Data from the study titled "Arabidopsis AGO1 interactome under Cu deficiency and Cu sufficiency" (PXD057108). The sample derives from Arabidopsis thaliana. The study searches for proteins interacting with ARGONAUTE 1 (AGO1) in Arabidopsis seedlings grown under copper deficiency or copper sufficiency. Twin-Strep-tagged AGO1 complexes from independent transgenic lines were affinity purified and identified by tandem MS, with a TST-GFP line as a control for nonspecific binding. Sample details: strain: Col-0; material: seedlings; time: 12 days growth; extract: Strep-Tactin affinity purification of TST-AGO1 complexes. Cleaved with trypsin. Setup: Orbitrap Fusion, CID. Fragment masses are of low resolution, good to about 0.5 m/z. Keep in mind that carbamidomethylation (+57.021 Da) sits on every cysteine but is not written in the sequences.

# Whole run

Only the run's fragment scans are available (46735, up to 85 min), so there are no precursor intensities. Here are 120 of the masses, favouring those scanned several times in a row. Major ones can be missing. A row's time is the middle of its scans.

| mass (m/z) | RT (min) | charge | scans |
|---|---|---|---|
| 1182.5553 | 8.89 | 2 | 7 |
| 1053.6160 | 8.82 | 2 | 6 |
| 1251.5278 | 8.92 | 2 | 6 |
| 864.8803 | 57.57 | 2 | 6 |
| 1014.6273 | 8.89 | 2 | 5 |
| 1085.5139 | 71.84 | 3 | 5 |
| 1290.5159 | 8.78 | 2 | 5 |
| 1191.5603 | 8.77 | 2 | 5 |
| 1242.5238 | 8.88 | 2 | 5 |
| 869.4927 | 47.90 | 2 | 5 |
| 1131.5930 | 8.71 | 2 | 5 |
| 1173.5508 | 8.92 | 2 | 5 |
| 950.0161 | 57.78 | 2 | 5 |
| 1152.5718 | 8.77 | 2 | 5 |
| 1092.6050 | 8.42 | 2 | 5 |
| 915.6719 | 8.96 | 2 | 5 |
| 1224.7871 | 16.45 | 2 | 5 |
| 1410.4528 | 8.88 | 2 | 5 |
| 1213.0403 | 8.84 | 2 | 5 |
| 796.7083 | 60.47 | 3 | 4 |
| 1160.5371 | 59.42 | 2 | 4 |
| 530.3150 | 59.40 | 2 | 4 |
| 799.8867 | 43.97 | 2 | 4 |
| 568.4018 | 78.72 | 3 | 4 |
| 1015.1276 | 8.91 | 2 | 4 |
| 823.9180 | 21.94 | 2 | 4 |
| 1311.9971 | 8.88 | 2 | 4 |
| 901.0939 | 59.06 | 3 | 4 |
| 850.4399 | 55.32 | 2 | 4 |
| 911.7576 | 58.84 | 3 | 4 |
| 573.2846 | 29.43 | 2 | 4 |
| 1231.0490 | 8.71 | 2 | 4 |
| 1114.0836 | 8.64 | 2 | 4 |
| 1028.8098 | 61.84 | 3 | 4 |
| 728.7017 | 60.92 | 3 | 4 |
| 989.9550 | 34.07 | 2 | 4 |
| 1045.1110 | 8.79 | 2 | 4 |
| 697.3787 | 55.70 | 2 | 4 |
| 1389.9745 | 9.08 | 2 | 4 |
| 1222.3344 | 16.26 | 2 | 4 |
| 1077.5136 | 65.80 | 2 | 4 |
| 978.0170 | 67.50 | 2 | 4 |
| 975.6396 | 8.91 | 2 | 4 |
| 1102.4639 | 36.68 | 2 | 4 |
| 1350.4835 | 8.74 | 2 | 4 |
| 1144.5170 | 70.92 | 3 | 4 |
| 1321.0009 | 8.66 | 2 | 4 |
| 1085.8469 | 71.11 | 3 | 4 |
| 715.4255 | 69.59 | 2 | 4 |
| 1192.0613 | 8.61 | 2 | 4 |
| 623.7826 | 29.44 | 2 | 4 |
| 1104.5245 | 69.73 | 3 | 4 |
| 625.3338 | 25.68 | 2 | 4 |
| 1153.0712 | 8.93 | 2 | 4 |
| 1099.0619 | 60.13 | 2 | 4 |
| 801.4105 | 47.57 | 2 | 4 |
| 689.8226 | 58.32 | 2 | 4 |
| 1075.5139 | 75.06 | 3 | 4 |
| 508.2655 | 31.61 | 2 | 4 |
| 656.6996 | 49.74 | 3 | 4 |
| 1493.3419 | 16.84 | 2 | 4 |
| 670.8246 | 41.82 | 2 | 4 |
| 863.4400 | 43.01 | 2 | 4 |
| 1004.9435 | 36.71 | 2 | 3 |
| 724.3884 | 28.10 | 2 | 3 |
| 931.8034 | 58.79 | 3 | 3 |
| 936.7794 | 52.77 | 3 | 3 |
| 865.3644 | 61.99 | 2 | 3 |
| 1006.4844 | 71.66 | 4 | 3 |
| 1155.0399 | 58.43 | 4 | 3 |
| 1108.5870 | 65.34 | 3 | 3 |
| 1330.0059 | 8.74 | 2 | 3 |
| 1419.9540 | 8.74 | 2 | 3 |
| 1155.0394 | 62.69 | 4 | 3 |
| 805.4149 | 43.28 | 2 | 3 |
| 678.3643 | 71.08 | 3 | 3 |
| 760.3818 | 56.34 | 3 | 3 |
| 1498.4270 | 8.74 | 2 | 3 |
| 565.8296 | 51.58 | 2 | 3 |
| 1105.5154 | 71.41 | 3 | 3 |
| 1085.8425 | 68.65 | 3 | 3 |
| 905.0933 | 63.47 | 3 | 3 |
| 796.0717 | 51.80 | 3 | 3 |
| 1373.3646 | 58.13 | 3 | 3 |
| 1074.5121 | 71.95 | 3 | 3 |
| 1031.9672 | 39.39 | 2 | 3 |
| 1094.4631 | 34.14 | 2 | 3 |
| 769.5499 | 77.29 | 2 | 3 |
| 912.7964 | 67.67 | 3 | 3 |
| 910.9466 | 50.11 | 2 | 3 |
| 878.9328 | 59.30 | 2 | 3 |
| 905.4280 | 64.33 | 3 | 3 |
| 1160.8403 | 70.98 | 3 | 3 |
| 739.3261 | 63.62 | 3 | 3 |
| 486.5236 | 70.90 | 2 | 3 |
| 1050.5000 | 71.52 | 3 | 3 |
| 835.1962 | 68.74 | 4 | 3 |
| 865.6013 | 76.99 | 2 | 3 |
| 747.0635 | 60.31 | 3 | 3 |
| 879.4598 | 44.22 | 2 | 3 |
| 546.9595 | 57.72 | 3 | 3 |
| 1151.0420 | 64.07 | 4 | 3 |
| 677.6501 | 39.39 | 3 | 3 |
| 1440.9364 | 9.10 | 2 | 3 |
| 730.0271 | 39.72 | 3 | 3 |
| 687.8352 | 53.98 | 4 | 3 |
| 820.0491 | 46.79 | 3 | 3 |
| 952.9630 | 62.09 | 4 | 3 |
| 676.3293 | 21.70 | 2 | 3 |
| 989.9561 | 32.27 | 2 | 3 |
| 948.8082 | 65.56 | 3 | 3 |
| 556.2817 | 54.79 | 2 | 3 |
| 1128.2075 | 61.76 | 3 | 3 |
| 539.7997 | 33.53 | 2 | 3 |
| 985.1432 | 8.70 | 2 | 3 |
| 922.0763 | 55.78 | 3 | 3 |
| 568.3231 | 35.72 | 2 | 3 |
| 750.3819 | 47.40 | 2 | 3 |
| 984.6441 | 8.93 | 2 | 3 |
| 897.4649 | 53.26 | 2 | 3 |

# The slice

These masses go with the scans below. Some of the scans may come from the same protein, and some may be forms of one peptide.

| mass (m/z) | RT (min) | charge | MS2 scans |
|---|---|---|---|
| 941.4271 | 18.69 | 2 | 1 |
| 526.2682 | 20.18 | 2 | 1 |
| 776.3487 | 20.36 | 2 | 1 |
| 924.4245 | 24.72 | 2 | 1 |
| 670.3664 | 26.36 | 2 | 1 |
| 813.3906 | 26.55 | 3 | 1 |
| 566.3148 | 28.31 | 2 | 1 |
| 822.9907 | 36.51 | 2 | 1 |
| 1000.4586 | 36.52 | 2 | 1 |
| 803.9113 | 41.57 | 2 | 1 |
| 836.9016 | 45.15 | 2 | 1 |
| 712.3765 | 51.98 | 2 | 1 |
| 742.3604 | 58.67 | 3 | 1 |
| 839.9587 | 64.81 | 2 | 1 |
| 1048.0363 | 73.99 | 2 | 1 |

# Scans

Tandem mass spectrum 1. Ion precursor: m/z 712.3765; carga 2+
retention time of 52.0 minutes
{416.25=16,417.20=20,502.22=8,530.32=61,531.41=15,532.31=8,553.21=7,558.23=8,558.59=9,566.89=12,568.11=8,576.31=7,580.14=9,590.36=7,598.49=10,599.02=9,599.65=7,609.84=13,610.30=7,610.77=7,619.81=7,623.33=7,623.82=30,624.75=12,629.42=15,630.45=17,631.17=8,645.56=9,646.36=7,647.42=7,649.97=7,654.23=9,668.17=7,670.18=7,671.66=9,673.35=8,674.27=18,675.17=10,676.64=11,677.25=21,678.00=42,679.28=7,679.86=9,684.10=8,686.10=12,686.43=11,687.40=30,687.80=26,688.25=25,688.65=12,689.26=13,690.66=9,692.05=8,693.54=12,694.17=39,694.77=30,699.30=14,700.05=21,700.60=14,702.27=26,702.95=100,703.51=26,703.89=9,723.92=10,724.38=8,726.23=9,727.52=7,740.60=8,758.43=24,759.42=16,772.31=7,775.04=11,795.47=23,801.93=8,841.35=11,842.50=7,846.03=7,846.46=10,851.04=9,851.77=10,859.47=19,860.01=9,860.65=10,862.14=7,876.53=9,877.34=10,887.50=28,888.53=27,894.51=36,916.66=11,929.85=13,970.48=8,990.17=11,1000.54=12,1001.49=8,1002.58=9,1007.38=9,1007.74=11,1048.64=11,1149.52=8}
Interpretation: DSTLIVTNGFTQK
Est. probability: 0.99
Protein: Chaperonin 60 subunit beta 4, chloroplastic (CPN60B4, Q9C667)
Annotation: 702.95 (p-H2O 2+), 530.32 (b5), 894.51 (y8), 795.47 (y7), 417.20 (b4), 629.42 (b6), 531.41 (b5 isotope), 1048.64 (b10), 876.53 (y8-H2O), 1149.52 (b11)

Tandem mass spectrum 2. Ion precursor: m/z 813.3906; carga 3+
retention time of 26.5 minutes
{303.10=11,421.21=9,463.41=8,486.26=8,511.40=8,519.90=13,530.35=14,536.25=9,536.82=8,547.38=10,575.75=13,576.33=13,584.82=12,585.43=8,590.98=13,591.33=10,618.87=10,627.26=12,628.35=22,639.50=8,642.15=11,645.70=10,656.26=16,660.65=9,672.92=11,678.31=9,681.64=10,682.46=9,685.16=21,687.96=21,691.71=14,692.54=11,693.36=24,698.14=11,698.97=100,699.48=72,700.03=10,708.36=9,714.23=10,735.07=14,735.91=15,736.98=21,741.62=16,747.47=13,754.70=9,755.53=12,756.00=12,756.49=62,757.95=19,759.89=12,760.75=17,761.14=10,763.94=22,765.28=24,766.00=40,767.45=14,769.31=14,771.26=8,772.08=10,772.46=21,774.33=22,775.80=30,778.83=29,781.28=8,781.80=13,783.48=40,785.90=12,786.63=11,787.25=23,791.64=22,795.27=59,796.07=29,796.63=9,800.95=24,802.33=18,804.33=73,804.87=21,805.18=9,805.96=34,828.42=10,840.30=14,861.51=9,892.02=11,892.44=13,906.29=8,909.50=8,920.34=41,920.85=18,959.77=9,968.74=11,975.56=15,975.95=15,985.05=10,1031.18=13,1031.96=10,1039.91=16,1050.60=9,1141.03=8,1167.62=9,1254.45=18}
Interpretation: AASLQQGGDKNDSQESYEVQKR
Est. probability: 0.90
Protein: AT3G11560 protein (At3g11560, Q8H0W4)
Annotation: 699.48 (y18 3+), 756.49 (b15-H2O 2+), 920.34 (y16 2+), 805.96 (y13 2+), 765.28 (b15 2+), 656.26 (b7), 530.35 (y4), 892.02 (y15 2+), 303.10 (y2), 828.42 (b9), 909.50 (y7)

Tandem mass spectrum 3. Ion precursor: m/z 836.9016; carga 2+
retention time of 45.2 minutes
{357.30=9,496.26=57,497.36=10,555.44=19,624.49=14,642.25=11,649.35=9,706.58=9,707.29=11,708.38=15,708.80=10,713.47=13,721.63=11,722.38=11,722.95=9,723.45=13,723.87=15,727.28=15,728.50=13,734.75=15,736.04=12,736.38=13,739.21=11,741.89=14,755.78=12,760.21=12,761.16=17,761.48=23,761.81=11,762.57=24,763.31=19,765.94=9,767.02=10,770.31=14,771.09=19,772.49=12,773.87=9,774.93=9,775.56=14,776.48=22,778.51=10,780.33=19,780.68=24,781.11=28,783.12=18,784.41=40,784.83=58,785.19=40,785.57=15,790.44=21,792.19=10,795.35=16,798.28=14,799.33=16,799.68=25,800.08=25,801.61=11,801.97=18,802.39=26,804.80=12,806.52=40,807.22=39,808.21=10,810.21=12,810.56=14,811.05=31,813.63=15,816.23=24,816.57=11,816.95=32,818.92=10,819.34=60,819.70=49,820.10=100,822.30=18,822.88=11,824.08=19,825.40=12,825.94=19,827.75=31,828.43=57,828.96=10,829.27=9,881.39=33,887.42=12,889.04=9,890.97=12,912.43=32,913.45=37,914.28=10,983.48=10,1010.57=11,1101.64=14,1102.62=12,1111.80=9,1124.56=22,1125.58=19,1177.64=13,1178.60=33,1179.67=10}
Interpretation: SSFARPDSLTDSFSR
Est. probability: 0.90
Protein: PRA1 family protein B2 (PRA1B2, Q9SIY7)
Annotation: 496.26 (y4), 912.43 (y8), 827.75 (p-H2O 2+), 761.48 (b7), 1124.56 (y10), 1125.58 (y10 isotope), 1177.64 (b11), 825.40 (y7), 497.36 (y4 isotope)

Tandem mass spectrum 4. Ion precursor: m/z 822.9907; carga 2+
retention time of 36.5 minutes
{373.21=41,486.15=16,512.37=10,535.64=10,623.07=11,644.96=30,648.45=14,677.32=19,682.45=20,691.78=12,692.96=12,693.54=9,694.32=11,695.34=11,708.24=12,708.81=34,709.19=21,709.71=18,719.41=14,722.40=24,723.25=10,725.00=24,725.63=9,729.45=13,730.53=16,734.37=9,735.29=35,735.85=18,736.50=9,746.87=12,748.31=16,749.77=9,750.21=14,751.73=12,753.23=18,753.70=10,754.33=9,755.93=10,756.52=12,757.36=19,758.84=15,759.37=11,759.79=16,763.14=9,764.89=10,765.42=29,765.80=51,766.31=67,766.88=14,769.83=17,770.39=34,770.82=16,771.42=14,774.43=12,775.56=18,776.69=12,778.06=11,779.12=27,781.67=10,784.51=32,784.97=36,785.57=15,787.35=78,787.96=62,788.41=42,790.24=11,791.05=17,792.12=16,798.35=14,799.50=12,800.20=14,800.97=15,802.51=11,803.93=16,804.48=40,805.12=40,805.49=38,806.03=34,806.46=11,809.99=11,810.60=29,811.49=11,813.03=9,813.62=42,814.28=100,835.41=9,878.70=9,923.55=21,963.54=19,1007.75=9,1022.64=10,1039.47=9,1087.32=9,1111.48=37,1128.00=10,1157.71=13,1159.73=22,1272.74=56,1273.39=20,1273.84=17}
Interpretation: DLKEHVIKPVIPEK
Est. probability: 0.99
Protein: S-adenosylmethionine synthase 4 (METK4, Q9LUT2) (or a close relative)
Annotation: 814.28 (p-H2O 2+), 1272.74 (b11), 765.80 (y13 2+), 373.21 (y3), 708.81 (y12 2+), 644.96 (y11 2+), 810.60 (y7), 722.40 (b6), 1159.73 (y10 or b10), 923.55 (y8), 682.45 (y6), 963.54 (b8), 486.15 (y4 or b4), 811.49 (y7 isotope), 694.32 (a6), 1022.64 (y9), 723.25 (b6 isotope), 835.41 (b7)

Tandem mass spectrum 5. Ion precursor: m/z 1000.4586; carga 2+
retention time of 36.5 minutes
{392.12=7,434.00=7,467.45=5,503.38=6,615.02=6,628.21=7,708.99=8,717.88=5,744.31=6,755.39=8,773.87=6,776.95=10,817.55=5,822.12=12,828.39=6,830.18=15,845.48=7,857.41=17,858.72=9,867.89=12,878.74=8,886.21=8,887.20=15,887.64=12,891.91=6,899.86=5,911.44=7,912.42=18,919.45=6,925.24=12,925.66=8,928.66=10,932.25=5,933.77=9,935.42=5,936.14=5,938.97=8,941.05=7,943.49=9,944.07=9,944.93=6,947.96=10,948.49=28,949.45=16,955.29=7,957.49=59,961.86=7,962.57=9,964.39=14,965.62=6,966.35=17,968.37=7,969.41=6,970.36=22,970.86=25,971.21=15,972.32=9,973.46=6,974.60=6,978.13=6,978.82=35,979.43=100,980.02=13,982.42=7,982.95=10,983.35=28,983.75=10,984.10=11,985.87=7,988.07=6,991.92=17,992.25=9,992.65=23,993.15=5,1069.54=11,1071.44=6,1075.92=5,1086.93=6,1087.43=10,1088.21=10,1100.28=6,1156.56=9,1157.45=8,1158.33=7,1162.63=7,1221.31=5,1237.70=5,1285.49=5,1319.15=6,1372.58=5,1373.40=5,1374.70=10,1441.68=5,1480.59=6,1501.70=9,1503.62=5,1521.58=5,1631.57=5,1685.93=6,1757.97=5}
Interpretation: SKVLAESESSAFEDQCGR
Est. probability: 0.90
Protein: Beta carbonic anhydrase 2, chloroplastic (BCA2, P42737)
Annotation: 964.39 (y8-H2O), 1069.54 (y9), 1156.56 (y10), 1501.70 (y13), 992.25 (p-NH3 2+), 1157.45 (y10 isotope), 911.44 (y7), 982.42 (y8), 392.12 (y3), 628.21 (b6), 1071.44 (b11-H2O), 1480.59 (b14), 1372.58 (y12), 1285.49 (y11), 1373.40 (y12 isotope)

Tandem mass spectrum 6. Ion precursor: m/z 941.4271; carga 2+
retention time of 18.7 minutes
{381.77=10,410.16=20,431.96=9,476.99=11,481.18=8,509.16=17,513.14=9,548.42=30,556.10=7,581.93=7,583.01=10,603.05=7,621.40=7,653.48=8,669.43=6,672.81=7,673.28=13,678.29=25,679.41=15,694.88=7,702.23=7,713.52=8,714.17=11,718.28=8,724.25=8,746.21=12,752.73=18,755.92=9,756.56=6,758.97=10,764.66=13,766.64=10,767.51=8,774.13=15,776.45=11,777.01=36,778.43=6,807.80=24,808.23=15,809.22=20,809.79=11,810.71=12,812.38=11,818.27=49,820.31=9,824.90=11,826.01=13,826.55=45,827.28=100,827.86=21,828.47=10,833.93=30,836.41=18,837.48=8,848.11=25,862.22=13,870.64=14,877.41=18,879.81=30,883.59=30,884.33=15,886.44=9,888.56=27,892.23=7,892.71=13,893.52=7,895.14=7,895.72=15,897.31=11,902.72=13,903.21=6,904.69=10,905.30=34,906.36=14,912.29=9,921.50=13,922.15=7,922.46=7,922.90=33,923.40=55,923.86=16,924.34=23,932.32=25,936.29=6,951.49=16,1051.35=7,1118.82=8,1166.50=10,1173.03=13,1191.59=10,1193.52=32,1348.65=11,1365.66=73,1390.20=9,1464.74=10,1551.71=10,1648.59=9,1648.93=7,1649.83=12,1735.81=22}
Interpretation: ASTASVGDGGQSSNDAKDSK
Est. probability: 0.99
Protein: Pentatricopeptide repeat-containing protein At3g13150 (At3g13150, Q9LK58)
Annotation: 1365.66 (y14), 1193.52 (y12), 548.42 (y5), 1735.81 (b19), 951.49 (y9), 746.21 (b9), 1348.65 (y14-NH3), 776.45 (y16 2+), 1464.74 (y15), 1551.71 (y16), 1648.59 (b18), 718.28 (a9)

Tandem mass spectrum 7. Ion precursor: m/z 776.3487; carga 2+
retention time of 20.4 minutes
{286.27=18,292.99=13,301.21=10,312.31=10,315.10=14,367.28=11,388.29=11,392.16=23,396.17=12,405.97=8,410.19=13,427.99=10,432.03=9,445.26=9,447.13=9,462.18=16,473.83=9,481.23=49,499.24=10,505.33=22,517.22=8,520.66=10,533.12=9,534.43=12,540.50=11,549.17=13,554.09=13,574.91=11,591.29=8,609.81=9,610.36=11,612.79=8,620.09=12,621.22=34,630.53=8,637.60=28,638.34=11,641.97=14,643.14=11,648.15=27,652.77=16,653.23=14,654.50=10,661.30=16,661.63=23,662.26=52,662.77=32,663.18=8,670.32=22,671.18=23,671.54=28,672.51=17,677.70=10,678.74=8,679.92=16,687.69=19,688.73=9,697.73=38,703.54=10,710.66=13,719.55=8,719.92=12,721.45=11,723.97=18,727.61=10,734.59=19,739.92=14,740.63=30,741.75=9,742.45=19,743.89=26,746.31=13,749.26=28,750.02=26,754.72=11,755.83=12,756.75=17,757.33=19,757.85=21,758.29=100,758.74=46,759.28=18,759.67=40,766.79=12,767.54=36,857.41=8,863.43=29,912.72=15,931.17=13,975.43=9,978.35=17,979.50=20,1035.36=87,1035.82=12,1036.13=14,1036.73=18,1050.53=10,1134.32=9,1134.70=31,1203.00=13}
Against scan 6, this peptide measures about 330.16 Da lighter. Recurring here: that scan's b9. Shifted by that mass: scan 6's y9 to 621.22 (y6 here), y12 to 863.43 (y9 here), y14 to 1035.36 (y11 here).
Interpretation: ASTASVGDGGQSSNDAK
Est. probability: 0.99
Protein: Pentatricopeptide repeat-containing protein At3g13150 (At3g13150, Q9LK58)
Annotation: 1035.36 (y11), 697.73 (y15 2+), 767.54 (p-H2O 2+), 621.22 (y6), 740.63 (y16 2+), 863.43 (y9), 749.26 (y7), 978.35 (y10), 315.10 (y3-H2O), 746.31 (b9), 499.24 (b6-H2O), 447.13 (y4)

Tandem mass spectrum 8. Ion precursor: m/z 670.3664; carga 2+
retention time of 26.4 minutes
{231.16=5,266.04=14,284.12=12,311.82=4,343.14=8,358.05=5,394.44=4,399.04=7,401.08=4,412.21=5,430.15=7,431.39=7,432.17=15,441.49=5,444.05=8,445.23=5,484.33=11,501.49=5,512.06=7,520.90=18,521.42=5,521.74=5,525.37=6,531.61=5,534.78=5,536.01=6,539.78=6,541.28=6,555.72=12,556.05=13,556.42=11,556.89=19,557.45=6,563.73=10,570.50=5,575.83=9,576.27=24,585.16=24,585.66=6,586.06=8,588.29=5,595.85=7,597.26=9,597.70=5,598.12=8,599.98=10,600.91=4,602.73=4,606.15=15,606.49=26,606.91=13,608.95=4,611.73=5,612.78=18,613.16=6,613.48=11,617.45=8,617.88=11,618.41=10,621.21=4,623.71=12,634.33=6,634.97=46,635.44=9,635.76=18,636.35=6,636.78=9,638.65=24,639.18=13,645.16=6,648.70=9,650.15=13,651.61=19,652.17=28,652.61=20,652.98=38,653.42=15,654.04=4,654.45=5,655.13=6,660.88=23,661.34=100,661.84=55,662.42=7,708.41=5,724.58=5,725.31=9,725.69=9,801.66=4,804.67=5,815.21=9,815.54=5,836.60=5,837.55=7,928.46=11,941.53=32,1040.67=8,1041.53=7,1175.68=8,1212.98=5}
Interpretation: AVEVSEEAIKHK
Est. probability: 0.98
Protein: Pentatricopeptide repeat-containing protein At3g13150 (At3g13150, Q9LK58)
Annotation: 661.34 (p-H2O 2+), 634.97 (y11 2+), 941.53 (y8), 520.90 (y9 2+), 284.12 (y2), 928.46 (b9), 725.31 (y6), 597.26 (b6-H2O or b11 2+), 815.21 (b8), 1040.67 (y9), 1175.68 (b11-H2O), 1041.53 (y9 isotope), 525.37 (y4), 708.41 (y6-NH3), 412.21 (y3), 836.60 (y7-H2O)

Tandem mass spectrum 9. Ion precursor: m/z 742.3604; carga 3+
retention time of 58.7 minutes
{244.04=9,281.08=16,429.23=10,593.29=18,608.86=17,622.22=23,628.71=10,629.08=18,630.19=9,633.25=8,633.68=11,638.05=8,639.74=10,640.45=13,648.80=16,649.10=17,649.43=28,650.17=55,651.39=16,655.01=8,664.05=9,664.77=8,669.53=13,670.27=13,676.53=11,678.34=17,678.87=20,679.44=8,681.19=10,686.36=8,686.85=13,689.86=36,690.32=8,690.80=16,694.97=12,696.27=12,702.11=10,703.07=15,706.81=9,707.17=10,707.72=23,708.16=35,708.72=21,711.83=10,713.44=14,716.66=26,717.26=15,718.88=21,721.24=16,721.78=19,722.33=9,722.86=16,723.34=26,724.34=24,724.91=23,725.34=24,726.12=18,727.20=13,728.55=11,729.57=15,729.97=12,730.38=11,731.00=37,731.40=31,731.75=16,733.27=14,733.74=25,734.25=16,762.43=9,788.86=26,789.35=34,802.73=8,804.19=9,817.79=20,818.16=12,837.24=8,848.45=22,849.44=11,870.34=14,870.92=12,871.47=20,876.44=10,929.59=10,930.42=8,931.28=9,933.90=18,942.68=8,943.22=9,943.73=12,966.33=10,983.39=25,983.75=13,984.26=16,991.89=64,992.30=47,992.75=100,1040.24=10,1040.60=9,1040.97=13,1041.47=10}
Interpretation: AKDCPMPEPSELFTNVYVK
Est. probability: 0.65
Protein: Pyruvate dehydrogenase E1 component subunit alpha-1, mitochondrial (E1 ALPHA, P52901), if the peptide is right
Annotation: 723.34 (y6), 983.39 (y8), 622.22 (y5), 678.34 (b12 2+), 648.80 (y11 2+), 703.07 (b6), 870.34 (y7), 713.44 (y12 2+), 686.36 (b6-NH3)

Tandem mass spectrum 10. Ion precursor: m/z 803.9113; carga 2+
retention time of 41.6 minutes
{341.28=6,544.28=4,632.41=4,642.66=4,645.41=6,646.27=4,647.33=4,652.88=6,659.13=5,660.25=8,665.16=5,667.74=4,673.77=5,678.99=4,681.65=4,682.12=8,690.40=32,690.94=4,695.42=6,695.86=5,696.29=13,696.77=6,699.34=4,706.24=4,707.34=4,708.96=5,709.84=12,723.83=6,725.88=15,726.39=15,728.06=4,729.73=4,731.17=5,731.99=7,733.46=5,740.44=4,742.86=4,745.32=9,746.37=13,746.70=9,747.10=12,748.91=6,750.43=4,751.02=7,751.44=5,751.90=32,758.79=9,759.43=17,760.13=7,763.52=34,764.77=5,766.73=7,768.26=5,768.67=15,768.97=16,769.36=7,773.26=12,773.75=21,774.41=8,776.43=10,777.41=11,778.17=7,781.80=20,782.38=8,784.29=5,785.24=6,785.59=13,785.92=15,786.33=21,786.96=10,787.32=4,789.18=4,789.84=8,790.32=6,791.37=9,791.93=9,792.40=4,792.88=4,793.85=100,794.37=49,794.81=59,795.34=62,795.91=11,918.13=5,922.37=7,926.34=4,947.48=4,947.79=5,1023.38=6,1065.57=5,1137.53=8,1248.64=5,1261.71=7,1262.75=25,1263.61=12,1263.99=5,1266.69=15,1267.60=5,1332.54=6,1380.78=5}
Interpretation: NLIENTEENFQKK
Est. probability: 0.99
Protein: Chaperonin 60 subunit beta 4, chloroplastic (CPN60B4, Q9C667)
Annotation: 795.34 (p-H2O 2+), 690.40 (y11 2+), 1266.69 (y10), 747.10 (y12 2+), 776.43 (y6-NH3), 1137.53 (y9), 922.37 (y7), 1023.38 (y8), 1332.54 (b11), 341.28 (b3), 1267.60 (y10 isotope), 1248.64 (y10-H2O), 647.33 (y5-NH3), 926.34 (b8-NH3)

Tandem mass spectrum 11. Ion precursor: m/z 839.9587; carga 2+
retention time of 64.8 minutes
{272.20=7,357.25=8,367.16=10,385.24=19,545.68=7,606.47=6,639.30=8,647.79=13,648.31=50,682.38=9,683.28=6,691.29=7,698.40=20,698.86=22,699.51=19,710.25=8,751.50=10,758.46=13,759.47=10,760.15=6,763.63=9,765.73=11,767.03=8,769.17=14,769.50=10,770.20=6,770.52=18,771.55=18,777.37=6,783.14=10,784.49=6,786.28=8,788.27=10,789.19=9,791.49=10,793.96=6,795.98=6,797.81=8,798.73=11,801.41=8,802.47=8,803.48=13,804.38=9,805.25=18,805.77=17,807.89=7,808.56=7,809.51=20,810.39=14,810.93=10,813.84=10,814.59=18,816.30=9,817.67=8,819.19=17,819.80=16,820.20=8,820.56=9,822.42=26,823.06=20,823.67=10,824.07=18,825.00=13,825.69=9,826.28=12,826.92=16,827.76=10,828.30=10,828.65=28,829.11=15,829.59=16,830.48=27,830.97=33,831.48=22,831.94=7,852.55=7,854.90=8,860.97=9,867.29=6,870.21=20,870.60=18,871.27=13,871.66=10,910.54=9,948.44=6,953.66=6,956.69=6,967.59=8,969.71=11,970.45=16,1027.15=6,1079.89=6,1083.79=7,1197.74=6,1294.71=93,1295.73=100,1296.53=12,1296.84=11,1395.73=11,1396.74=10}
Interpretation: LGITPDLVTYNTMIK
Est. probability: 0.99
Protein: Pentatricopeptide repeat-containing protein At3g13150 (At3g13150, Q9LK58)
Annotation: 1294.71 (y11), 648.31 (y11 2+), 830.97 (p-H2O 2+), 698.40 (y12 2+), 809.51 (b8), 385.24 (b4), 870.60 (y7), 1395.73 (y12), 1396.74 (y12 isotope), 791.49 (b8-H2O), 769.50 (y6), 910.54 (b9), 357.25 (a4), 852.55 (y7-H2O), 606.47 (y5), 1197.74 (y10)

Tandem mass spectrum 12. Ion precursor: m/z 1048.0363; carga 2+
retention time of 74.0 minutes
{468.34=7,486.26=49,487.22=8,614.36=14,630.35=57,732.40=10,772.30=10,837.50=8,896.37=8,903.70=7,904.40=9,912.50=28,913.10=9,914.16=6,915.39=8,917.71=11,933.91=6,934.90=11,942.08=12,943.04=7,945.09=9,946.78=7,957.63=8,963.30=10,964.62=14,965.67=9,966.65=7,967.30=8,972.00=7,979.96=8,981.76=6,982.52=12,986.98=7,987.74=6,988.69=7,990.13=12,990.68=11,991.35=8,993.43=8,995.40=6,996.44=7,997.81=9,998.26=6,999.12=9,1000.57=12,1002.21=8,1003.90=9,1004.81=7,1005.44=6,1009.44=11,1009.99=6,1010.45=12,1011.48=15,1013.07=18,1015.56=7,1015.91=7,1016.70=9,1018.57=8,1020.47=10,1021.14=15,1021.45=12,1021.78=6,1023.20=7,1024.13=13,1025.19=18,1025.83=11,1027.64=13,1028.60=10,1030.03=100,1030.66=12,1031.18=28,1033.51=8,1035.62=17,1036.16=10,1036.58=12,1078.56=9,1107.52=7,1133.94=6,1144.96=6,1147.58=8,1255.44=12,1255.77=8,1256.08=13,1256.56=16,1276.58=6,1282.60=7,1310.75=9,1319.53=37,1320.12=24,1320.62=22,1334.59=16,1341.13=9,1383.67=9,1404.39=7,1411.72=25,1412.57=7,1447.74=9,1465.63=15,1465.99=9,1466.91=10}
Interpretation: GLTPDTVTYCMLIPLLCK
Est. probability: 0.90
Protein: Pentatricopeptide repeat-containing protein At3g13150 (At3g13150, Q9LK58)
Annotation: 630.35 (y5), 912.50 (y15 2+), 1411.72 (y11), 1334.59 (b12-H2O), 1465.63 (b13), 1447.74 (b13-H2O), 1310.75 (y10), 1147.58 (y9), 1412.57 (y11 isotope)

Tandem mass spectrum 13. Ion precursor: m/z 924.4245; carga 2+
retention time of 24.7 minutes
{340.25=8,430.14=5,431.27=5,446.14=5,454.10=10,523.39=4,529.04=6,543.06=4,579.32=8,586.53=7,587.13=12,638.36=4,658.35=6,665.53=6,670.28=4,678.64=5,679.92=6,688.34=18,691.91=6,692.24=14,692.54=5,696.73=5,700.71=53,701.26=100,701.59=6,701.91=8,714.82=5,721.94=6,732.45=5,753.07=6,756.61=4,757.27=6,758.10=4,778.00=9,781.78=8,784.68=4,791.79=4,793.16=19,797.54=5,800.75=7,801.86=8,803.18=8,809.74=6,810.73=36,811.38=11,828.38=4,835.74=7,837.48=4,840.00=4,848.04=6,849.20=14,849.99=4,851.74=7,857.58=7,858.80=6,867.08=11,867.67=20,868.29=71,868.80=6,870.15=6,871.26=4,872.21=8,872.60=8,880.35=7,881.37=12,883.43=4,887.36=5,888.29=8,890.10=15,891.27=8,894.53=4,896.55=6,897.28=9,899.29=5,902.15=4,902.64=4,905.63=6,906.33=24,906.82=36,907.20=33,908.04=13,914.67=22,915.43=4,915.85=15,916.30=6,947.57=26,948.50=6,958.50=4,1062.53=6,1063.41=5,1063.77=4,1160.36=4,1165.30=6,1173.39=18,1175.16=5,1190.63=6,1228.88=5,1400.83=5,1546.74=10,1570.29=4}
Interpretation: GTSSDPIQDGSDEQQKR
Est. probability: 0.99
Protein: WD repeat-containing protein LWD1 (LWD1, Q9LPV9)
Annotation: 701.26 (y12 2+), 947.57 (y8), 688.34 (y5), 1173.39 (y10-NH3), 803.18 (y6), 801.86 (y14 2+), 948.50 (y8 isotope), 658.35 (b7), 1062.53 (y9), 1190.63 (y10), 431.27 (y3), 430.14 (b5-H2O), 1063.41 (y9 isotope), 883.43 (b9-H2O), 958.50 (b10), 1160.36 (b12), 670.28 (y5-H2O)

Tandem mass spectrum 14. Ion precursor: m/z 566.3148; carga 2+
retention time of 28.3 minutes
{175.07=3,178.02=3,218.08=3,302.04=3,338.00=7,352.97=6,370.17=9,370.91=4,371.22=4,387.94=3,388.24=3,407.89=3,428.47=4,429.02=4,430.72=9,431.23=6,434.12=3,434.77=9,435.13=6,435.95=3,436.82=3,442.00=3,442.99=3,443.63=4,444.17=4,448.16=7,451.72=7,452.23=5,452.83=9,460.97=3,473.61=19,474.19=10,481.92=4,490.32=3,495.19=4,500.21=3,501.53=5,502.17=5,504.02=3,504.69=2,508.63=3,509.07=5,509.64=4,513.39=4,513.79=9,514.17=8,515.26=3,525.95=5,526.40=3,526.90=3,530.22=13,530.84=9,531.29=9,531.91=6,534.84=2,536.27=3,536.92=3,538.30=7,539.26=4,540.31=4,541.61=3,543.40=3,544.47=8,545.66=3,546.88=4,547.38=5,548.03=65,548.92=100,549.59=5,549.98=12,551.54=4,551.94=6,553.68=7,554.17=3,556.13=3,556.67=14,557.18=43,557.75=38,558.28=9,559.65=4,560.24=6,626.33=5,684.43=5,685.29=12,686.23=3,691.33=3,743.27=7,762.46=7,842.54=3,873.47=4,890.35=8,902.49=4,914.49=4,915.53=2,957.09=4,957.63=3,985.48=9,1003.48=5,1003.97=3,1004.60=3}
Interpretation: KLQAGADMVAK
Est. probability: 0.75
Protein: Chaperonin 60 subunit beta 4, chloroplastic (CPN60B4, Q9C667), if the peptide is right
Annotation: 557.18 (p-H2O 2+), 985.48 (b10), 370.17 (b3), 890.35 (y9), 448.16 (y4), 684.43 (b7), 1003.48 (y10), 914.49 (b9), 691.33 (y7), 218.08 (y2), 915.53 (b9 isotope)

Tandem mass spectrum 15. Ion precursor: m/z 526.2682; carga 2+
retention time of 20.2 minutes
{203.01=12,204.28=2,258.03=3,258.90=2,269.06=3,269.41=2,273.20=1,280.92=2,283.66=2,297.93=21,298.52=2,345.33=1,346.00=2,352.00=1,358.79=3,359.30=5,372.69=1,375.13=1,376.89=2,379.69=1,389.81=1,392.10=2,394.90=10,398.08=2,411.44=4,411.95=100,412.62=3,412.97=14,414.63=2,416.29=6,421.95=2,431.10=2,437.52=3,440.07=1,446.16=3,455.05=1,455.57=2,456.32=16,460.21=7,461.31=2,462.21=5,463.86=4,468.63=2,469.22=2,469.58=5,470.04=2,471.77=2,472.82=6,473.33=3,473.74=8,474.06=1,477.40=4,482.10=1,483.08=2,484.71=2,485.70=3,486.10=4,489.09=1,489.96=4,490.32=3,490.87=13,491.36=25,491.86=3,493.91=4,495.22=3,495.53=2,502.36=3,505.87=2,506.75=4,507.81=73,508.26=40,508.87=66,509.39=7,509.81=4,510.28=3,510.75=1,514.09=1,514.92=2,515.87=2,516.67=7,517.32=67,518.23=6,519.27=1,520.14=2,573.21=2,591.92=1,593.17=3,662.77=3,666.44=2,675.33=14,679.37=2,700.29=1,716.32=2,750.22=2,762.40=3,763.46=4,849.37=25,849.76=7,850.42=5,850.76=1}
Interpretation: TTSSPVSSSAK
Est. probability: 0.98
Protein: Pentatricopeptide repeat-containing protein At3g13150 (At3g13150, Q9LK58)
Annotation: 517.32 (p-H2O 2+), 849.37 (y9), 675.33 (y7), 203.01 (b2), 462.21 (y5-NH3), 762.40 (y8), 392.10 (y4)

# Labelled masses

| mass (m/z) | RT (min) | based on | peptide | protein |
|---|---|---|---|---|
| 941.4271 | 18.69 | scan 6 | ASTASVGDGGQSSNDAKDSK | At3g13150 |
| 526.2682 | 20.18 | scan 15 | TTSSPVSSSAK | At3g13150 |
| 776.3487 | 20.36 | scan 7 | ASTASVGDGGQSSNDAK | At3g13150 |
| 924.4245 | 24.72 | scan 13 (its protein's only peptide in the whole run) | GTSSDPIQDGSDEQQKR | LWD1 (rests on one peptide) |
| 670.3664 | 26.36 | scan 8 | AVEVSEEAIKHK | At3g13150 |
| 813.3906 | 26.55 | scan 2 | AASLQQGGDKNDSQESYEVQKR | AT3G11560 protein (Q8H0W4) |
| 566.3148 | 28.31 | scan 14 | KLQAGADMVAK (uncertain) | CPN60B4, if the peptide is right |
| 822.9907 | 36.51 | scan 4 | DLKEHVIKPVIPEK | METK4 (or a close relative) |
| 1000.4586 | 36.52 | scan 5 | SKVLAESESSAFEDQCGR | BCA2 |
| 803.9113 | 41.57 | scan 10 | NLIENTEENFQKK | CPN60B4 |
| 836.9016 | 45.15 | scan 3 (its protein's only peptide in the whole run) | SSFARPDSLTDSFSR | PRA1B2 (rests on one peptide) |
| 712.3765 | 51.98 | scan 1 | DSTLIVTNGFTQK | CPN60B4 |
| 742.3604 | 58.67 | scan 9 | AKDCPMPEPSELFTNVYVK (uncertain) | E1 ALPHA, if the peptide is right |
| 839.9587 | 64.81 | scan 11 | LGITPDLVTYNTMIK | At3g13150 |
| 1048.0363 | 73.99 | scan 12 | GLTPDTVTYCMLIPLLCK | At3g13150 |

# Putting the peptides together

- Scans 1 and 10: 2 peptides of Chaperonin 60 subunit beta 4, chloroplastic (CPN60B4, Q9C667). These scans cover residues 366-378 and 389-401 of its 611 residues. Scan 14 may belong here too.
- Scans 6, 7, 8, 11, 12 and 15: 6 peptides of Pentatricopeptide repeat-containing protein At3g13150 (At3g13150, Q9LK58). These scans cover residues 44-63, 187-201, 328-345, 352-363 and 413-423 of its 551 residues.